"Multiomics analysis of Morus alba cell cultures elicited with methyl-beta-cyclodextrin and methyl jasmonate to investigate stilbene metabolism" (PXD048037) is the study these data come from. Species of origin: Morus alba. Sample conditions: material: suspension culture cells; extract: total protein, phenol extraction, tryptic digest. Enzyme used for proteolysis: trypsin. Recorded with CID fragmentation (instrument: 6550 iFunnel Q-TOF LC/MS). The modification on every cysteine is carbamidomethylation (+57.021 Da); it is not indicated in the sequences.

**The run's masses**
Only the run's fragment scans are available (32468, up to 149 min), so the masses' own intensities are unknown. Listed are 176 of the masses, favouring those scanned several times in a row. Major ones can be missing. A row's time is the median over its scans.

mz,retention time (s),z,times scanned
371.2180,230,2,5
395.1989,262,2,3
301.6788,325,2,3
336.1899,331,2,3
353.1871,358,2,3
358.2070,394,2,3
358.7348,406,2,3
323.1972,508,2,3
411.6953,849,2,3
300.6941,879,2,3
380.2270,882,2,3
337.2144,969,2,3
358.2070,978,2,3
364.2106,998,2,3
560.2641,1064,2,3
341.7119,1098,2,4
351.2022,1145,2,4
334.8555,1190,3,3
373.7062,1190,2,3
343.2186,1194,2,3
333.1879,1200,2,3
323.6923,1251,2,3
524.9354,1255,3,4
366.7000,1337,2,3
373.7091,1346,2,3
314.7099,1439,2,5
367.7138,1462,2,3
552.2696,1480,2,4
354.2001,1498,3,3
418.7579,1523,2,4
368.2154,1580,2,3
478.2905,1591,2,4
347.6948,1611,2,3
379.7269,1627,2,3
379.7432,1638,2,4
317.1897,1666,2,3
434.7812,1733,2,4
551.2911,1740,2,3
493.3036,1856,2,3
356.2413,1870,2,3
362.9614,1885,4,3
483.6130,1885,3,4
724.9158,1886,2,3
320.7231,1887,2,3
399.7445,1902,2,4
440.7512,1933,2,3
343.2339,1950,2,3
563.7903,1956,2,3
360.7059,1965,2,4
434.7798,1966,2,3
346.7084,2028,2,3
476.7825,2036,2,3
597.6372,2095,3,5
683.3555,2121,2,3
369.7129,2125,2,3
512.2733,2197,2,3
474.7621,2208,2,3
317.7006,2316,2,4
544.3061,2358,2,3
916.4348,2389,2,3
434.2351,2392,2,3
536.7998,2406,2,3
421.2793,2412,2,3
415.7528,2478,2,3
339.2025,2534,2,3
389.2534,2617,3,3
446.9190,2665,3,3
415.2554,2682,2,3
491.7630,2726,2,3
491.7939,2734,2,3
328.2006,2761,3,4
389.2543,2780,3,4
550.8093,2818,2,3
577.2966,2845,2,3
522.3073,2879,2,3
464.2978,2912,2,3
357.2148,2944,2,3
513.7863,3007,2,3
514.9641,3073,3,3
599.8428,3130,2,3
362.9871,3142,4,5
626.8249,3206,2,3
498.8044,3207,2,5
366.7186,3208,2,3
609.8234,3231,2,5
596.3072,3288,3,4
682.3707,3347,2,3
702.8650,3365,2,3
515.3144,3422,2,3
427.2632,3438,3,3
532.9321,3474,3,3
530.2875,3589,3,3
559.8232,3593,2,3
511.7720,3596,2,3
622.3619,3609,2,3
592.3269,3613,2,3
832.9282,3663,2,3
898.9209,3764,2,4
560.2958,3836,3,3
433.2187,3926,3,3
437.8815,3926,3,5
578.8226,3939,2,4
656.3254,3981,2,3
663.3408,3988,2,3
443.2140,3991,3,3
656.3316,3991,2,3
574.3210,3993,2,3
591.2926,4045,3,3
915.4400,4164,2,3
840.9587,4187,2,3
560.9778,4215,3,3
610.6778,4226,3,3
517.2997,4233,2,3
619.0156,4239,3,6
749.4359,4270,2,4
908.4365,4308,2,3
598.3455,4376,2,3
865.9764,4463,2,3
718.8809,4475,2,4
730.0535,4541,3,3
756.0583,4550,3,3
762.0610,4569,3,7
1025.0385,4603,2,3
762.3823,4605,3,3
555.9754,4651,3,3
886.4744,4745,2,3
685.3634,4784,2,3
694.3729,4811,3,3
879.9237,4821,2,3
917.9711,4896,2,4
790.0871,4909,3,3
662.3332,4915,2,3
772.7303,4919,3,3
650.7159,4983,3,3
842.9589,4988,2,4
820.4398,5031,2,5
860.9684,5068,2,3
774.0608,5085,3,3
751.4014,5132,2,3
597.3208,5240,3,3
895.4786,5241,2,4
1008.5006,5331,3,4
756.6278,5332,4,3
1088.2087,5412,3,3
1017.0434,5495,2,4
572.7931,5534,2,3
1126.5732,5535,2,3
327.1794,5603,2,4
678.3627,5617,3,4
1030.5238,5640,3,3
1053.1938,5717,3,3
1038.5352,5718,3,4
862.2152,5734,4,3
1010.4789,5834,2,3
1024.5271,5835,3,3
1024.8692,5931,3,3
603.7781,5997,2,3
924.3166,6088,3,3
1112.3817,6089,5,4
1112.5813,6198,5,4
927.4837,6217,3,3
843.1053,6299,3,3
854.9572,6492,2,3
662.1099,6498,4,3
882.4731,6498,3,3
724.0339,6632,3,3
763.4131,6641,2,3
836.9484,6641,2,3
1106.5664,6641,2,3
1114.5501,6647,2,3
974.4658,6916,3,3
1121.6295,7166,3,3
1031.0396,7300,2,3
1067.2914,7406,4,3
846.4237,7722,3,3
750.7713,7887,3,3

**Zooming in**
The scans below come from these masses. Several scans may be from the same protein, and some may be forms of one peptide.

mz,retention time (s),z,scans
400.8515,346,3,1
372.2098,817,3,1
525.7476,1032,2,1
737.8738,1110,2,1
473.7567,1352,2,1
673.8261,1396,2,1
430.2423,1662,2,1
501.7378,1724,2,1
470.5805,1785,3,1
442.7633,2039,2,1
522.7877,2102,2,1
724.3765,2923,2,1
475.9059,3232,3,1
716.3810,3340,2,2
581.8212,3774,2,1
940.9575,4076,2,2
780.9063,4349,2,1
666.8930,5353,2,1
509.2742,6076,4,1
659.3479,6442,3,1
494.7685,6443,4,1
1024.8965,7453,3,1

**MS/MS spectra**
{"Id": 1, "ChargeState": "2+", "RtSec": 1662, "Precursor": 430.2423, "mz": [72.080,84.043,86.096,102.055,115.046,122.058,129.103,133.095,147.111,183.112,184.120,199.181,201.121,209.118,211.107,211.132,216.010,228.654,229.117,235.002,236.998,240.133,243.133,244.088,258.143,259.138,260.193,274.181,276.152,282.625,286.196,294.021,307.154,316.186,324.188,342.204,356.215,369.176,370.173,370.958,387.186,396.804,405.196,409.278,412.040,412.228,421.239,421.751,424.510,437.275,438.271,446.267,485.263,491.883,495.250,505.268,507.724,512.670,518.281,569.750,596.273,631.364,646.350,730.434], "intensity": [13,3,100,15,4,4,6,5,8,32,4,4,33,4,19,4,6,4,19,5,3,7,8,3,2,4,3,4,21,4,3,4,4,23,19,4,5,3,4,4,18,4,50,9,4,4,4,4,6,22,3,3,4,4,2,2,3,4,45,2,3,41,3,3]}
Peptide matches: {"EVLLEEK": "very strong"}
Annotated peaks:
y1 147.11
y2 276.15
y3 405.20
y4 518.28
y5 631.36
y5^2+ 316.19
y6 730.43
b2 229.12
b3 342.20
y1-H2O 129.10
y2-H2O 258.14
y3-H2O 387.19
b2-H2O 211.11
b3-H2O 324.19
b4-H2O 437.28
a1 102.06
a2 201.12
prec-H2O^2+ 421.24
int LE 243.13
int LLE 356.22
immonium V 72.08
immonium E-H2O 84.04
immonium L/I 86.10

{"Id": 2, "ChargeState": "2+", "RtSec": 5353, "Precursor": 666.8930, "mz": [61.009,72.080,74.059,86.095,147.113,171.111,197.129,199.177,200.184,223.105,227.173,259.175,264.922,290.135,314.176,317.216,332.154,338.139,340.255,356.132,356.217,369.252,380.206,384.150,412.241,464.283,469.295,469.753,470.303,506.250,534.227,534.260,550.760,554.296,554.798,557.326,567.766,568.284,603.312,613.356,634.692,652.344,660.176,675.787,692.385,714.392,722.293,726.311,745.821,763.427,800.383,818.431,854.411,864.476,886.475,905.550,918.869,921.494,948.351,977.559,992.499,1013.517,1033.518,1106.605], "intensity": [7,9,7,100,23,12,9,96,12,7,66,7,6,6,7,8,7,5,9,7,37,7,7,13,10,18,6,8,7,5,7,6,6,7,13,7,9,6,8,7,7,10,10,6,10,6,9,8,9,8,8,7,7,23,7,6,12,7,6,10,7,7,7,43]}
Peptide matches: {"LIEITADIFGIK": "very strong"}
Annotated peaks:
y1 147.11
y3 317.22
y4 464.28
y6 692.39
y7 763.43
y8 864.48
y9 977.56
y10 1106.61
b2 227.17
b3 356.22
b4 469.30
a2 199.18
int GI 171.11
immonium T 74.06
immonium L/I 86.10

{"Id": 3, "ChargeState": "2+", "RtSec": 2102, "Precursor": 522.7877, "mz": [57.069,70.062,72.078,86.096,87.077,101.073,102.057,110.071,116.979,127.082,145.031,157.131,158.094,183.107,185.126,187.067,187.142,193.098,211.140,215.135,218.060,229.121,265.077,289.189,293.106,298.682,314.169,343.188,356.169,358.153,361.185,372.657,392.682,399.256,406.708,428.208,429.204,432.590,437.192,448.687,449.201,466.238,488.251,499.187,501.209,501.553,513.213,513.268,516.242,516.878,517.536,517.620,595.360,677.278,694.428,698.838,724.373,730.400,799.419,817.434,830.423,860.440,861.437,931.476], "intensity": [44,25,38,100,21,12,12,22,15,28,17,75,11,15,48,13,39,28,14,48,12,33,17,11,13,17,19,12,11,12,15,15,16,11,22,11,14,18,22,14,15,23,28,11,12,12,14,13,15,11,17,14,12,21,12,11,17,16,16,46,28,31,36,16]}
Peptide matches: {"LAEDIDAAVK": "weak"}
Annotated peaks:
y8 860.44
y9 931.48
y9^2+ 466.24
b2 185.13
b3 314.17
b4 429.20
a2 157.13
immonium V 72.08
immonium L/I 86.10

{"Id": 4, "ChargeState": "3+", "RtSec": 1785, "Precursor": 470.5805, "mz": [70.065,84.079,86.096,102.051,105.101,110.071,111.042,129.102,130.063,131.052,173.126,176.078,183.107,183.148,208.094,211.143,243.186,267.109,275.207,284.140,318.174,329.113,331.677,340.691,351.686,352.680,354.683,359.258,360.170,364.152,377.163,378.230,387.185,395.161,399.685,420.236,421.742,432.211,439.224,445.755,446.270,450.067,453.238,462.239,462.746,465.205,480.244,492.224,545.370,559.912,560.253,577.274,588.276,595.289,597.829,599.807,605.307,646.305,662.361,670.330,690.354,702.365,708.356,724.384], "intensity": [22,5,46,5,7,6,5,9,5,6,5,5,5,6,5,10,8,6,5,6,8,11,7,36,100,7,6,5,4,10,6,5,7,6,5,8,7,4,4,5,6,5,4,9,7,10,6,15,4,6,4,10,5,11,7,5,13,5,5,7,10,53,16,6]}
Peptide matches: {"IQHESIPLSEEK": "strong"}
Annotated peaks:
y4 492.22
y5 605.31
y6 702.37
y6^2+ 351.69
b5 595.29
b6 708.36
b6^2+ 354.68
y1-H2O 129.10
y3-H2O 387.19
y5-NH3 588.28
b5-H2O 577.27
b6-H2O 690.35
int IP-CO 183.15
int IP 211.14
int QHE 395.16
immonium P 70.07
immonium K-NH3 84.08
immonium L/I 86.10
immonium H 110.07

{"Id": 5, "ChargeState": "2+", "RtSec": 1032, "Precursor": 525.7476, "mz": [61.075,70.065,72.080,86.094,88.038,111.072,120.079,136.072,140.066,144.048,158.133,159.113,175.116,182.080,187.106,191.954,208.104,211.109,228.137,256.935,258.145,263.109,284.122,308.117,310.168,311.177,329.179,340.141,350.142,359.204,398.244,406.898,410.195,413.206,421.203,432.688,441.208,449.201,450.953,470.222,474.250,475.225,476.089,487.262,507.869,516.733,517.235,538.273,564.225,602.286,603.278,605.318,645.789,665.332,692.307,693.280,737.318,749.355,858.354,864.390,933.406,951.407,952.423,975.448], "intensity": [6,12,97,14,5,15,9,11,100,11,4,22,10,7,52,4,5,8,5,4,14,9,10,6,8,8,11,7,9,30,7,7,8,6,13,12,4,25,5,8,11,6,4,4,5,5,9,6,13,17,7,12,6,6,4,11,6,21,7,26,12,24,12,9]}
Peptide matches: {"VSDFDQPSR": "very strong"}
Annotated peaks:
y1 175.12
y3 359.20
y4 487.26
y5 602.29
y6 749.36
y7 864.39
y7^2+ 432.69
y8 951.41
b2 187.11
b4 449.20
b5 564.23
y8-H2O 933.41
b3-H2O 284.12
b8-H2O 858.35
a2 159.11
a4 421.20
prec-H2O^2+ 516.73
prec-NH3^2+ 517.24
immonium P 70.07
immonium V 72.08
immonium D 88.04
immonium F 120.08

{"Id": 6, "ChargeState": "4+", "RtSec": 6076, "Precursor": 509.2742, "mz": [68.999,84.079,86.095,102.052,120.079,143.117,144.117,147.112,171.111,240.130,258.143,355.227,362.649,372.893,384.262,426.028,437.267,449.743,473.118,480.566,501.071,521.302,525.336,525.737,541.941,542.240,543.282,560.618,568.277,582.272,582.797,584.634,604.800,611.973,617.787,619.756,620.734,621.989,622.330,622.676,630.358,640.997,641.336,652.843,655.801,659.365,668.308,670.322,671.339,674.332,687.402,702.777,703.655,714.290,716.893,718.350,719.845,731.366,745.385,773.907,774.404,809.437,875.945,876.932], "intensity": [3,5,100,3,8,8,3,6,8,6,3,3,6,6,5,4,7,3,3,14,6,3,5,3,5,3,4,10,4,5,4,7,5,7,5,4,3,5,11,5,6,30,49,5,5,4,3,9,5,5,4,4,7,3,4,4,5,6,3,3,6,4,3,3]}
Peptide matches: {"IGLAGLAVMGQNLALNIAEK with a calcium ion in place of two protons (+37.947 Da) (unlocalised)": "very weak"}
Annotated peaks:
y1 147.11
y11^2+ 604.80
y12^2+ 670.32
y13^2+ 719.85
y17^2+ 875.95
b2 171.11
b4 355.23
b6 525.34
a2 143.12
immonium K-NH3 84.08
immonium L/I 86.10

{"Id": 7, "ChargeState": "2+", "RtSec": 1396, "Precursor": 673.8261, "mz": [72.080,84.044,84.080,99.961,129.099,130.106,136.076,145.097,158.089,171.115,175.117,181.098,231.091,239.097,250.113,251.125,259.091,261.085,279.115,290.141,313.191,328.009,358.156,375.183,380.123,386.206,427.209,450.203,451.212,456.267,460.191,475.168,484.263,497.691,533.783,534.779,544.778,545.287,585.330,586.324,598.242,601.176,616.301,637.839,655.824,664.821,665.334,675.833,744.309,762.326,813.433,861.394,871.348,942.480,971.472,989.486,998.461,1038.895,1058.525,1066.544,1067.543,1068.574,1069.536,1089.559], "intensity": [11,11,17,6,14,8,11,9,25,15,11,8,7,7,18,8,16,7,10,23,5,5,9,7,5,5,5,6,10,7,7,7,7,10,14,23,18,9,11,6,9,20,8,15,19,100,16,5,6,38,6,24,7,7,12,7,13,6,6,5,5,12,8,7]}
Peptide matches: {"EEVKVEVEDDR": "very strong"}
Annotated peaks:
y1 175.12
y2 290.14
y6 762.33
y7 861.39
y8 989.49
y9^2+ 544.78
b2 259.09
b3 358.16
b5 585.33
b7 813.43
b8 942.48
y6-H2O 744.31
y8-H2O 971.47
prec-H2O^2+ 664.82
immonium V 72.08
immonium E-H2O 84.04
immonium K-NH3 84.08

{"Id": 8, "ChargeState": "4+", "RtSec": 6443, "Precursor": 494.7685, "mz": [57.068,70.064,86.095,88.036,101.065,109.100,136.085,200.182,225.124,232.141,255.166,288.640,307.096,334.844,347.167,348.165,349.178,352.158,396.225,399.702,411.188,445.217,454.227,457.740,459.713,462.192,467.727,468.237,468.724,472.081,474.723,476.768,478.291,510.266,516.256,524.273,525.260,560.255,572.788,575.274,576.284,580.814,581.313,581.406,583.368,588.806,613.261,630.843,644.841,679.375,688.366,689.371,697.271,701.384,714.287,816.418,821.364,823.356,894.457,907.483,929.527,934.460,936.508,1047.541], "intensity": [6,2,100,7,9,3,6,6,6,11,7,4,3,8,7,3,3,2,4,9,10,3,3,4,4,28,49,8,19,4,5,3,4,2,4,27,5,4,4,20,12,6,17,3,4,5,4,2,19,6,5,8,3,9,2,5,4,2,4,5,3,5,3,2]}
Peptide matches: {"AHHDVFNILLQLLDDGR": "strong"}
Annotated peaks:
y2 232.14
y3 347.17
y4 462.19
y5 575.27
y6 688.37
y7 816.42
b5 560.26
b7 821.36
b7^2+ 411.19
b8 934.46
b8^2+ 467.73
b9 1047.54
b9^2+ 524.27
b10^2+ 580.81
b11^2+ 644.84
b12^2+ 701.38
y7-H2O^2+ 399.70
immonium L/I 86.10

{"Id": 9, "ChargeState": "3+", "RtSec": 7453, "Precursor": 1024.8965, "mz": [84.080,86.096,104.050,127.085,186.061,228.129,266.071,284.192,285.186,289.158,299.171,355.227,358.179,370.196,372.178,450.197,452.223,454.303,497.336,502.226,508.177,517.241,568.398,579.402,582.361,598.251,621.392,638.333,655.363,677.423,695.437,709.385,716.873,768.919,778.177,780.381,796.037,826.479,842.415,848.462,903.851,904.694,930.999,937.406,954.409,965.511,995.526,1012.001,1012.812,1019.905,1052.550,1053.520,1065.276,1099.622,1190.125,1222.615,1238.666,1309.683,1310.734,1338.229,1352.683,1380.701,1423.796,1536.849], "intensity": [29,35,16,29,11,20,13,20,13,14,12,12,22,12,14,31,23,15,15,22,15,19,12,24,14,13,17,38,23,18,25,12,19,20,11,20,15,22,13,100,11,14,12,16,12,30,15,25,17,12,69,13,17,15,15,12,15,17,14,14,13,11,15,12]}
Peptide matches: {"IGLAGLAVMGQNLALNIAEK[Carbamyl]GFPISVYNR": "weak"}
Annotated peaks:
y2 289.16
y3 452.22
y5 638.33
y7 848.46
y8 995.53
y9 1052.55
y11 1352.68
y13^2+ 768.92
b3 284.19
b4 355.23
b8 695.44
b9 826.48
b13 1238.67
b16 1536.85
y17-H2O^2+ 965.51
b8-H2O 677.42
int NLA 299.17
immonium L/I 86.10
immonium M 104.05

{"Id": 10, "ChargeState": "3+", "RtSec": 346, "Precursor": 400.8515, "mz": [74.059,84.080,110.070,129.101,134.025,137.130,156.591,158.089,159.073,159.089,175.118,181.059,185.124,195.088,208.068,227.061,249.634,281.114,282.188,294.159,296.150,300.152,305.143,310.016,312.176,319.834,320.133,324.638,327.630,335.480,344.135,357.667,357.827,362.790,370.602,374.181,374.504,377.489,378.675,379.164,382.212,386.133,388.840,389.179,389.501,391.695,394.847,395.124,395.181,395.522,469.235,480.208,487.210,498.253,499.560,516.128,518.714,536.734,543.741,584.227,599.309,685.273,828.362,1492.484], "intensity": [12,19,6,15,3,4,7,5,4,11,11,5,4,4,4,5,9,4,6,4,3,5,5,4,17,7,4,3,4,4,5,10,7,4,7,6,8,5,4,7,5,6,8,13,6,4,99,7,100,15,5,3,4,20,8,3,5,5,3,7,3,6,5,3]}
Peptide matches: {"EDKNDTWHR": "very strong"}
Annotated peaks:
y1 175.12
y2 312.18
y2^2+ 156.59
y3 498.25
y3^2+ 249.63
y4^2+ 300.15
y5^2+ 357.67
y6 828.36
b4 487.21
y1-NH3 158.09
b2-H2O 227.06
b5-H2O 584.23
b6-H2O 685.27
prec-H2O^3+ 394.85
immonium T 74.06
immonium K-NH3 84.08
immonium H 110.07
immonium W 159.09
prec-H2O^3+ isotope 395.18

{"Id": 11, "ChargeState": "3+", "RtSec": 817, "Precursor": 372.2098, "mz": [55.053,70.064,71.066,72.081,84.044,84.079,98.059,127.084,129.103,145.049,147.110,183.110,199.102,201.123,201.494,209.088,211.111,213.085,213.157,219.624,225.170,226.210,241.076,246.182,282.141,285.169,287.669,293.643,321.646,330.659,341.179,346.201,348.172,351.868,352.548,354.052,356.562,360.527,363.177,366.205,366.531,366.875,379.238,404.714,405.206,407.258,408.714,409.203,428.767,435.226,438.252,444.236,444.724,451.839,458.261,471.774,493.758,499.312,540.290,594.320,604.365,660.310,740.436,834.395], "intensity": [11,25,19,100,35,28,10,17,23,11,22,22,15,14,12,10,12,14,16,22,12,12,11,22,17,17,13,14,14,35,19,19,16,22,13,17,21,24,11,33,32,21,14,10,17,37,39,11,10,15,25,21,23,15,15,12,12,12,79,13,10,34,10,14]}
Peptide matches: {"EEVKK[Carbamyl]PDVK": "very weak", "EEVK[Carbamyl]KPDVK": "very weak"}
Too few site-determining ions to place the modification firmly.
Annotated peaks for the first candidate:
y1 147.11
y2 246.18
y4 458.26
y6^2+ 379.24
y7^2+ 428.77
b7^2+ 435.23
y1-H2O 129.10
y6-NH3 740.44
prec-H2O^3+ 366.21
prec-NH3^3+ 366.53
immonium P 70.06
immonium V 72.08
immonium E-H2O 84.04
immonium K-NH3 84.08

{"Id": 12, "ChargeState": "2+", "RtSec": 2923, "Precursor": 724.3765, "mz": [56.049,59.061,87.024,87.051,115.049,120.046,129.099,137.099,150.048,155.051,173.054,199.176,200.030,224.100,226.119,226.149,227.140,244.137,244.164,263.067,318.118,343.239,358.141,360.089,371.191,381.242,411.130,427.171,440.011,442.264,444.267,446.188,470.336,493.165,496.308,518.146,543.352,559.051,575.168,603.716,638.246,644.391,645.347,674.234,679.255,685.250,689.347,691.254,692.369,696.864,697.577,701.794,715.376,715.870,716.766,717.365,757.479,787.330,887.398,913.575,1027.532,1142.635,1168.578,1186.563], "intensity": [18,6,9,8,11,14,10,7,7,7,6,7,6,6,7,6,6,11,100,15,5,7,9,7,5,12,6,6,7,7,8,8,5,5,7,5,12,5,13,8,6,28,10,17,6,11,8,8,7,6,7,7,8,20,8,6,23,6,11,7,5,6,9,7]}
Peptide matches: {"ASM[Oxidation]DNGVLTVTVPK": "very strong"}
Annotated peaks:
y2 244.16
y3 343.24
y5 543.35
y6 644.39
y7 757.48
y9 913.58
y11 1142.64
y12^2+ 645.35
y2-NH3 227.14
b5-NH3 518.15
b6-NH3 575.17
b7-NH3 674.23
b8-NH3 787.33
b9-H2O 887.40
b12-H2O 1186.56
prec-H2O^2+ 715.38
prec-NH3^2+ 715.87
int M[Oxidation]D 263.07

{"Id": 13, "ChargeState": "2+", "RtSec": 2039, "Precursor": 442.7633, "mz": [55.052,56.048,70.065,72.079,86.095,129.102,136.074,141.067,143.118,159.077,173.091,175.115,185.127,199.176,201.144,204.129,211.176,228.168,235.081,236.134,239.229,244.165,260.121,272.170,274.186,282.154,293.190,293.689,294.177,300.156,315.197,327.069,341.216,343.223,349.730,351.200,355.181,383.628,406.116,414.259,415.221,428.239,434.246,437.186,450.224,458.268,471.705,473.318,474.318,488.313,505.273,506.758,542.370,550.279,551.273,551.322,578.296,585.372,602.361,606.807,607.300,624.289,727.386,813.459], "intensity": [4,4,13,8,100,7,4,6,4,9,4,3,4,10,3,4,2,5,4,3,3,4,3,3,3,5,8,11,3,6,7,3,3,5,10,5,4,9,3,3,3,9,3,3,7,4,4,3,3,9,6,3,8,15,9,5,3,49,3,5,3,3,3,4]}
Peptide matches: unidentified

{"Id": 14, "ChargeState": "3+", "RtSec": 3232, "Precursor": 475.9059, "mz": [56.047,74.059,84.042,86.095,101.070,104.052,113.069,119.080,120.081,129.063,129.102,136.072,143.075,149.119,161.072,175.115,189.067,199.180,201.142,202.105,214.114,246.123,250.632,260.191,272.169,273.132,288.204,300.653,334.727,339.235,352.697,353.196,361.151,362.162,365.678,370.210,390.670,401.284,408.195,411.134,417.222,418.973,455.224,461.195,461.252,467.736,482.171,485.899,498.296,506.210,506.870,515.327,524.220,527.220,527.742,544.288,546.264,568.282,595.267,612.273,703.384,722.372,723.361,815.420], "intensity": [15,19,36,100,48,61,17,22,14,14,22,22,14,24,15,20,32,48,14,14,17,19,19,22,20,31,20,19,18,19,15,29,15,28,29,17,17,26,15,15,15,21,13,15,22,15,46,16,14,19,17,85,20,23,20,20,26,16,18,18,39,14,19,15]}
Peptide matches: {"ICSYAQGMNLLR": "weak", "ICSYAQGMNLIR": "weak"}
Mass alone cannot separate the I and L versions.
Annotated peaks for the first candidate:
y1 175.12
y2 288.20
y3 401.28
y3^2+ 201.14
y4 515.33
y6 703.38
b3 361.15
b4 524.22
y4-NH3 498.30
y10-NH3^2+ 568.28
b4-H2O 506.21
a2 246.12
int CSYA 482.17
immonium Q-NH3 84.04
immonium L/I 86.10
immonium Q 101.07
immonium M 104.05

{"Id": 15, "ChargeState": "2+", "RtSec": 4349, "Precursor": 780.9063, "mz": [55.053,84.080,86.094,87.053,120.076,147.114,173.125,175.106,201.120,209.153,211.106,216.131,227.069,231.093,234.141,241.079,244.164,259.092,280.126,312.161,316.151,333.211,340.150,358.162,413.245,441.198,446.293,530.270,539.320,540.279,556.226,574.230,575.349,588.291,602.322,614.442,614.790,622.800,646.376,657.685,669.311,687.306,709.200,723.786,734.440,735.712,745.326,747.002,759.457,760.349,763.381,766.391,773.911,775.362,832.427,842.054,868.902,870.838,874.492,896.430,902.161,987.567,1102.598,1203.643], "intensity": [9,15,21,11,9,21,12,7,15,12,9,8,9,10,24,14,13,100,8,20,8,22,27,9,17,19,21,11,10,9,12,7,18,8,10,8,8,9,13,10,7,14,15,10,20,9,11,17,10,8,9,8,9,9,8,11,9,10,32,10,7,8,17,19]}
Peptide matches: {"EEVTDLDIAEIVSK": "very strong"}
Annotated peaks:
y1 147.11
y2 234.14
y3 333.21
y4 446.29
y5 575.35
y6 646.38
y7 759.46
y8 874.49
y9 987.57
y10 1102.60
y11 1203.64
y11^2+ 602.32
b2 259.09
b3 358.16
b5 574.23
y2-H2O 216.13
b2-H2O 241.08
b3-H2O 340.15
b4-H2O 441.20
b5-H2O 556.23
b6-H2O 669.31
int VTD 316.15
immonium K-NH3 84.08
immonium L/I 86.09

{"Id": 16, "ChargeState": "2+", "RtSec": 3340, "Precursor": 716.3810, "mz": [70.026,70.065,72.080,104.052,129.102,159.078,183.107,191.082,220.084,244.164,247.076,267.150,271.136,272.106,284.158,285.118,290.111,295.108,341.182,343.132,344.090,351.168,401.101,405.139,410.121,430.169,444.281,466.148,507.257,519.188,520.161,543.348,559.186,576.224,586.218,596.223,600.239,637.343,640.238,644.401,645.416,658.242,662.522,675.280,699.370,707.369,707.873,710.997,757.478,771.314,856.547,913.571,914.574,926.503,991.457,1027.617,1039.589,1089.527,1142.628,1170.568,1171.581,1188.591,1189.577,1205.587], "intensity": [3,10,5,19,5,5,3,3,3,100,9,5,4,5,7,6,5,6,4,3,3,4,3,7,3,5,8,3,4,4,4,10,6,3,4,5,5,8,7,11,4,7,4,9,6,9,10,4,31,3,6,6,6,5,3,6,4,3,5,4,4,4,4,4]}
Compared with scan 12, the neutral mass is about 15.99 Da lighter. Recurring here: that scan's y2, y5, y6, y7, y9 and y11. Moved by the same mass, divided by the ion's charge: scan 12's y12^2+ to 637.34.
Peptide matches: {"ASMDNGVLTVTVPK": "very strong"}
Annotated peaks:
y2 244.16
y4 444.28
y5 543.35
y6 644.40
y7 757.48
y8 856.55
y9 913.57
y10 1027.62
y11 1142.63
y12^2+ 637.34
b2 159.08
b4 405.14
b5 519.19
b7 675.28
b11 1089.53
b12 1188.59
y1-H2O 129.10
b3-H2O 272.11
b6-NH3 559.19
b7-NH3 658.24
b12-H2O 1170.57
b12-NH3 1171.58
prec-H2O^2+ 707.37
prec-NH3^2+ 707.87
int MD 247.08
immonium P 70.07
immonium V 72.08
immonium M 104.05
y9 isotope 914.57

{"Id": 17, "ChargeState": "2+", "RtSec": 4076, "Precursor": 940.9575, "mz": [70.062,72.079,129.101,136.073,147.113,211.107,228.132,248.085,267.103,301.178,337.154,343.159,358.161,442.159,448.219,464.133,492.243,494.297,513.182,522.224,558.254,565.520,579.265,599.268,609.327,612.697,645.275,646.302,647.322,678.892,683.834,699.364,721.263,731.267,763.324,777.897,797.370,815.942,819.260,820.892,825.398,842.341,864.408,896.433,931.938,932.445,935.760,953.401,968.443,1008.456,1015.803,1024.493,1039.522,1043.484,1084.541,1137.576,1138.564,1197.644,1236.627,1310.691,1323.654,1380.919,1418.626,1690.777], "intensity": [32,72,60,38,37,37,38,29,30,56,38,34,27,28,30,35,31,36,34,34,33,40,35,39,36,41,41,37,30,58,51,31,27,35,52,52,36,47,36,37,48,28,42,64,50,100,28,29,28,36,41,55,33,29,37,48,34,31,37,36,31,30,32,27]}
Peptide matches: {"AGVDNTSVLQATDDFISK": "strong"}
Annotated peaks:
y1 147.11
y4 494.30
y5 609.33
y7 825.40
y8 896.43
y9 1024.49
y10 1137.58
y11 1236.63
y12 1323.65
b3 228.13
b4 343.16
b6 558.25
b7 645.28
y1-H2O 129.10
b11-NH3 1039.52
prec-NH3^2+ 932.45
immonium V 72.08

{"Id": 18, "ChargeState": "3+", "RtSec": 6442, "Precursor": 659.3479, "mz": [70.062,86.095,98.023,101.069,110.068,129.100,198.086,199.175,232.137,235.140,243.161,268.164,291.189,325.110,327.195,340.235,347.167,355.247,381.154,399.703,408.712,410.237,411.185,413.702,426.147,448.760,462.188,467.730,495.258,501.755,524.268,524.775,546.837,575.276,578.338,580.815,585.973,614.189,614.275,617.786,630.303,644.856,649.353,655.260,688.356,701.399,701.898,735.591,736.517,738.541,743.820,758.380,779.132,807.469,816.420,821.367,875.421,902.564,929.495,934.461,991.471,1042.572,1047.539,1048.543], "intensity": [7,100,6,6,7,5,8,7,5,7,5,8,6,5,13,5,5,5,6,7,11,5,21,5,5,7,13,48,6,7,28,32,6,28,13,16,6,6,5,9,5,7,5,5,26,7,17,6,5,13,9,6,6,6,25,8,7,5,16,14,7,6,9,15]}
Same neutral mass as scan 8, at another charge and at about the same time. The peaks in common include scan 8's b11^2+, b12^2+, y2, y3, y4, y5, y6 and y7.
Peptide matches: {"AHHDVFNILLQLLDDGR": "very strong"}
Annotated peaks:
y2 232.14
y3 347.17
y4 462.19
y5 575.28
y6 688.36
y7 816.42
y7^2+ 408.71
y8 929.50
y9 1042.57
y10^2+ 578.34
b7 821.37
b7^2+ 411.19
b8 934.46
b8^2+ 467.73
b9 1047.54
b9^2+ 524.27
b10^2+ 580.82
b11^2+ 644.86
b12^2+ 701.40
y7-H2O^2+ 399.70
immonium L/I 86.10
immonium Q 101.07
immonium H 110.07
b9^2+ isotope 524.78

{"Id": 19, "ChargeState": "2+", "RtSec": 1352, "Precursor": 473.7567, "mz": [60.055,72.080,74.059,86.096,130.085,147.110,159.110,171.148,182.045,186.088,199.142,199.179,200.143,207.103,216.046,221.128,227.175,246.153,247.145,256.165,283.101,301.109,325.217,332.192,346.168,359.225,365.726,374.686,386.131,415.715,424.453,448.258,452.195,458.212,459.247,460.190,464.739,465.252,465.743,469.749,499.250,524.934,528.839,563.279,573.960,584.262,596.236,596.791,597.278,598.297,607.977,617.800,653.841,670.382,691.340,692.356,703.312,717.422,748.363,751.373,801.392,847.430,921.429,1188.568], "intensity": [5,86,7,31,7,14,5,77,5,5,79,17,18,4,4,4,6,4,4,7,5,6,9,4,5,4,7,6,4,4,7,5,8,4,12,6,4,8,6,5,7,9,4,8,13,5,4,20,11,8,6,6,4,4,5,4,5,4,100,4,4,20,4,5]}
Peptide matches: {"VVGQDMAVK": "very strong"}
Annotated peaks:
y1 147.11
y4 448.26
y5 563.28
y6 691.34
y7 748.36
y7^2+ 374.69
y8 847.43
b2 199.14
b3 256.17
b5 499.25
y1-NH3 130.09
a2 171.15
int GQ 186.09
immonium V 72.08

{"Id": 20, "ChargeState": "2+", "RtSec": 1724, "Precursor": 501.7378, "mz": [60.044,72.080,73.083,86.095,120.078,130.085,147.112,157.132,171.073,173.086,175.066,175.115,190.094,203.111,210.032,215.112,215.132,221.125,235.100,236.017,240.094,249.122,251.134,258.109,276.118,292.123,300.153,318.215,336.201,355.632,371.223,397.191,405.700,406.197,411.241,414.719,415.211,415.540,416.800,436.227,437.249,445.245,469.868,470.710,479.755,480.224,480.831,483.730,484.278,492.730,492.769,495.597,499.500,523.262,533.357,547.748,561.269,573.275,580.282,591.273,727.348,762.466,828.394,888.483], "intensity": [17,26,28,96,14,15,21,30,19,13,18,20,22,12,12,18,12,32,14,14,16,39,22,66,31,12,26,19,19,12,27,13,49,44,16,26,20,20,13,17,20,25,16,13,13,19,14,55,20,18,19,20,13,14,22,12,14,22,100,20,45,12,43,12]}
Peptide matches: {"SSTFGSGGFR": "very strong"}
Annotated peaks:
y4 436.23
y5 523.26
y6 580.28
y7 727.35
y8 828.39
b3 276.12
y8-H2O^2+ 405.70
b3-H2O 258.11
a1 60.04
prec-H2O^2+ 492.73

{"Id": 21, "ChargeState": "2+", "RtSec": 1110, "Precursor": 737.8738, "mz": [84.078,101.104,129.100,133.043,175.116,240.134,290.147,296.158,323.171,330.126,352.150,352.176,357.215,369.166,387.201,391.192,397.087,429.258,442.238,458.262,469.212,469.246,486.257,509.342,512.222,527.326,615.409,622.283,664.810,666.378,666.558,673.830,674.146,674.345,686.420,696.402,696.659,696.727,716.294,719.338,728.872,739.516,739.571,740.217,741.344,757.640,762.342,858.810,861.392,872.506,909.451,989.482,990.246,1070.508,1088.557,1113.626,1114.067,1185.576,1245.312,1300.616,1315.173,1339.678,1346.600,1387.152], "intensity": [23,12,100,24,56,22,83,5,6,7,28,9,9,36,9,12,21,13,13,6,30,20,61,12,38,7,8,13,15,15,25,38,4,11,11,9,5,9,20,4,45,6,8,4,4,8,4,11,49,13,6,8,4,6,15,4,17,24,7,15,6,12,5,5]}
Compared with scan 7, this peptide measures about 128.10 Da heavier. Recurring here: that scan's y1, y2, y7 and y8. Moved by the same mass: that scan's b3 to 486.26 (b4 here).
Peptide matches: {"KEEVKVEVEDDR": "very strong"}
Annotated peaks:
y1 175.12
y2 290.15
y7 861.39
y8 989.48
y9 1088.56
y11^2+ 673.83
b4 486.26
b6^2+ 357.22
b10 1185.58
b11 1300.62
y11-H2O^2+ 664.81
b2-H2O 240.13
b6-NH3 696.40
a4 458.26
prec-H2O^2+ 728.87

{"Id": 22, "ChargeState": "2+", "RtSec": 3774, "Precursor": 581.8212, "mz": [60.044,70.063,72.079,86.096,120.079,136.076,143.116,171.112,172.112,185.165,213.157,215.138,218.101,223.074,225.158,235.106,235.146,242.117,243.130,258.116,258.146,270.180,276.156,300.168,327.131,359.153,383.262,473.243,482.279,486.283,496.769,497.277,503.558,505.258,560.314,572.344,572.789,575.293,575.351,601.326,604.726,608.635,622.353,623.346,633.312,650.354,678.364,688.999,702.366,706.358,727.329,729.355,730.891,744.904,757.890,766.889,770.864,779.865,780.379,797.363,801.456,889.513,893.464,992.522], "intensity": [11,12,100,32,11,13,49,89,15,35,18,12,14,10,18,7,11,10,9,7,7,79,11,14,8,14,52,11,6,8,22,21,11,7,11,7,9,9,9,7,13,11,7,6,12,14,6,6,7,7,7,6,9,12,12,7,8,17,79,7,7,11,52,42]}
Peptide matches: {"AVVLFDEIEK": "very strong"}
Annotated peaks:
y2 276.16
y5 633.31
y6 780.38
y7 893.46
y8 992.52
y8^2+ 496.77
b2 171.11
b3 270.18
b4 383.26
y2-H2O 258.15
a2 143.12
immonium V 72.08
immonium L/I 86.10
immonium F 120.08

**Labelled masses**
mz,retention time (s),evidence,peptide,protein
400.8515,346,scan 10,EDKNDTWHR,SHSP domain-containing protein (W9QE87)
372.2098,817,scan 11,EEVKK[Carbamyl]PDVK (only a guess),"SHSP domain-containing protein (W9QE87), if the peptide is right"
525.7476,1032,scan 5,VSDFDQPSR,GDSL esterase/lipase (W9RCN6)
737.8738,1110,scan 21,KEEVKVEVEDDR,SHSP domain-containing protein (W9QE87)
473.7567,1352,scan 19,VVGQDMAVK,Chaperone protein (W9QX74)
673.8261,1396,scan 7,EEVKVEVEDDR,SHSP domain-containing protein (W9QE87)
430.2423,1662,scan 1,EVLLEEK,GDSL esterase/lipase (W9RCN6)
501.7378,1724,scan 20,SSTFGSGGFR,GDSL esterase/lipase (W9RCN6)
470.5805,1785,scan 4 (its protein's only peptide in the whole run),IQHESIPLSEEK,Proton pump-interactor 1 (W9QMM9) (rests on one peptide)
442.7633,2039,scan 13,not assigned,-
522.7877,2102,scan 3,LAEDIDAAVK (only a guess),"ATP-dependent zinc metalloprotease FTSH 2 (W9RHR9), if the peptide is right"
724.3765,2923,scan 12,ASM[Oxidation]DNGVLTVTVPK,SHSP domain-containing protein (W9QE87)
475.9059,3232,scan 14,ICSYAQGMNLLR (I or L uncertain),"6-phosphogluconate dehydrogenase, decarboxylating (W9QZ41)"
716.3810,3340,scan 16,ASMDNGVLTVTVPK,SHSP domain-containing protein (W9QE87)
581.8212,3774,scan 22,AVVLFDEIEK,Chaperone protein (W9QX74)
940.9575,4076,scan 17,AGVDNTSVLQATDDFISK,Chaperone protein (W9QX74)
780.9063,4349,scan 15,EEVTDLDIAEIVSK,Chaperone protein (W9QX74)
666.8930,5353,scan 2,LIEITADIFGIK,"6-phosphogluconate dehydrogenase, decarboxylating (W9QZ41)"
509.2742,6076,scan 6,"IGLAGLAVMGQNLALNIAEK and a calcium ion in place of two protons (+37.947 Da), position not fixed by the fragments (only a guess)","6-phosphogluconate dehydrogenase, decarboxylating (W9QZ41), if the peptide is right"
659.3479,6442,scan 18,AHHDVFNILLQLLDDGR,Chaperone protein (W9QX74)
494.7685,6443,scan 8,AHHDVFNILLQLLDDGR,Chaperone protein (W9QX74)
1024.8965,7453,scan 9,IGLAGLAVMGQNLALNIAEK[Carbamyl]GFPISVYNR (only a guess),"6-phosphogluconate dehydrogenase, decarboxylating (W9QZ41), if the peptide is right"

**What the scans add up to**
- Scans 1, 5 and 20: 3 peptides of GDSL esterase/lipase (L484_027679, W9RCN6, Morus notabilis). These scans cover residues 101-109, 168-177 and 301-307 of its 840 residues.
- Scans 2 and 14: 2 peptides of 6-phosphogluconate dehydrogenase, decarboxylating (L484_026532, W9QZ41, Morus notabilis). These scans cover residues 235-246 and 340-351 of its 485 residues. Scans 6 and 9 may belong here too.
- Scans 7, 10, 12, 16 and 21: 4 peptides of SHSP domain-containing protein (L484_006026, W9QE87, Morus notabilis). These scans cover residues 71-82, 95-103 and 128-141 of its 156 residues. Scan 11 may belong here too.
- Scans 8, 15, 17, 18, 19 and 22: 5 peptides of Chaperone protein (L484_013650, W9QX74, Morus notabilis). These scans cover residues 149-166, 629-642, 670-678 and 772-798 of its 985 residues.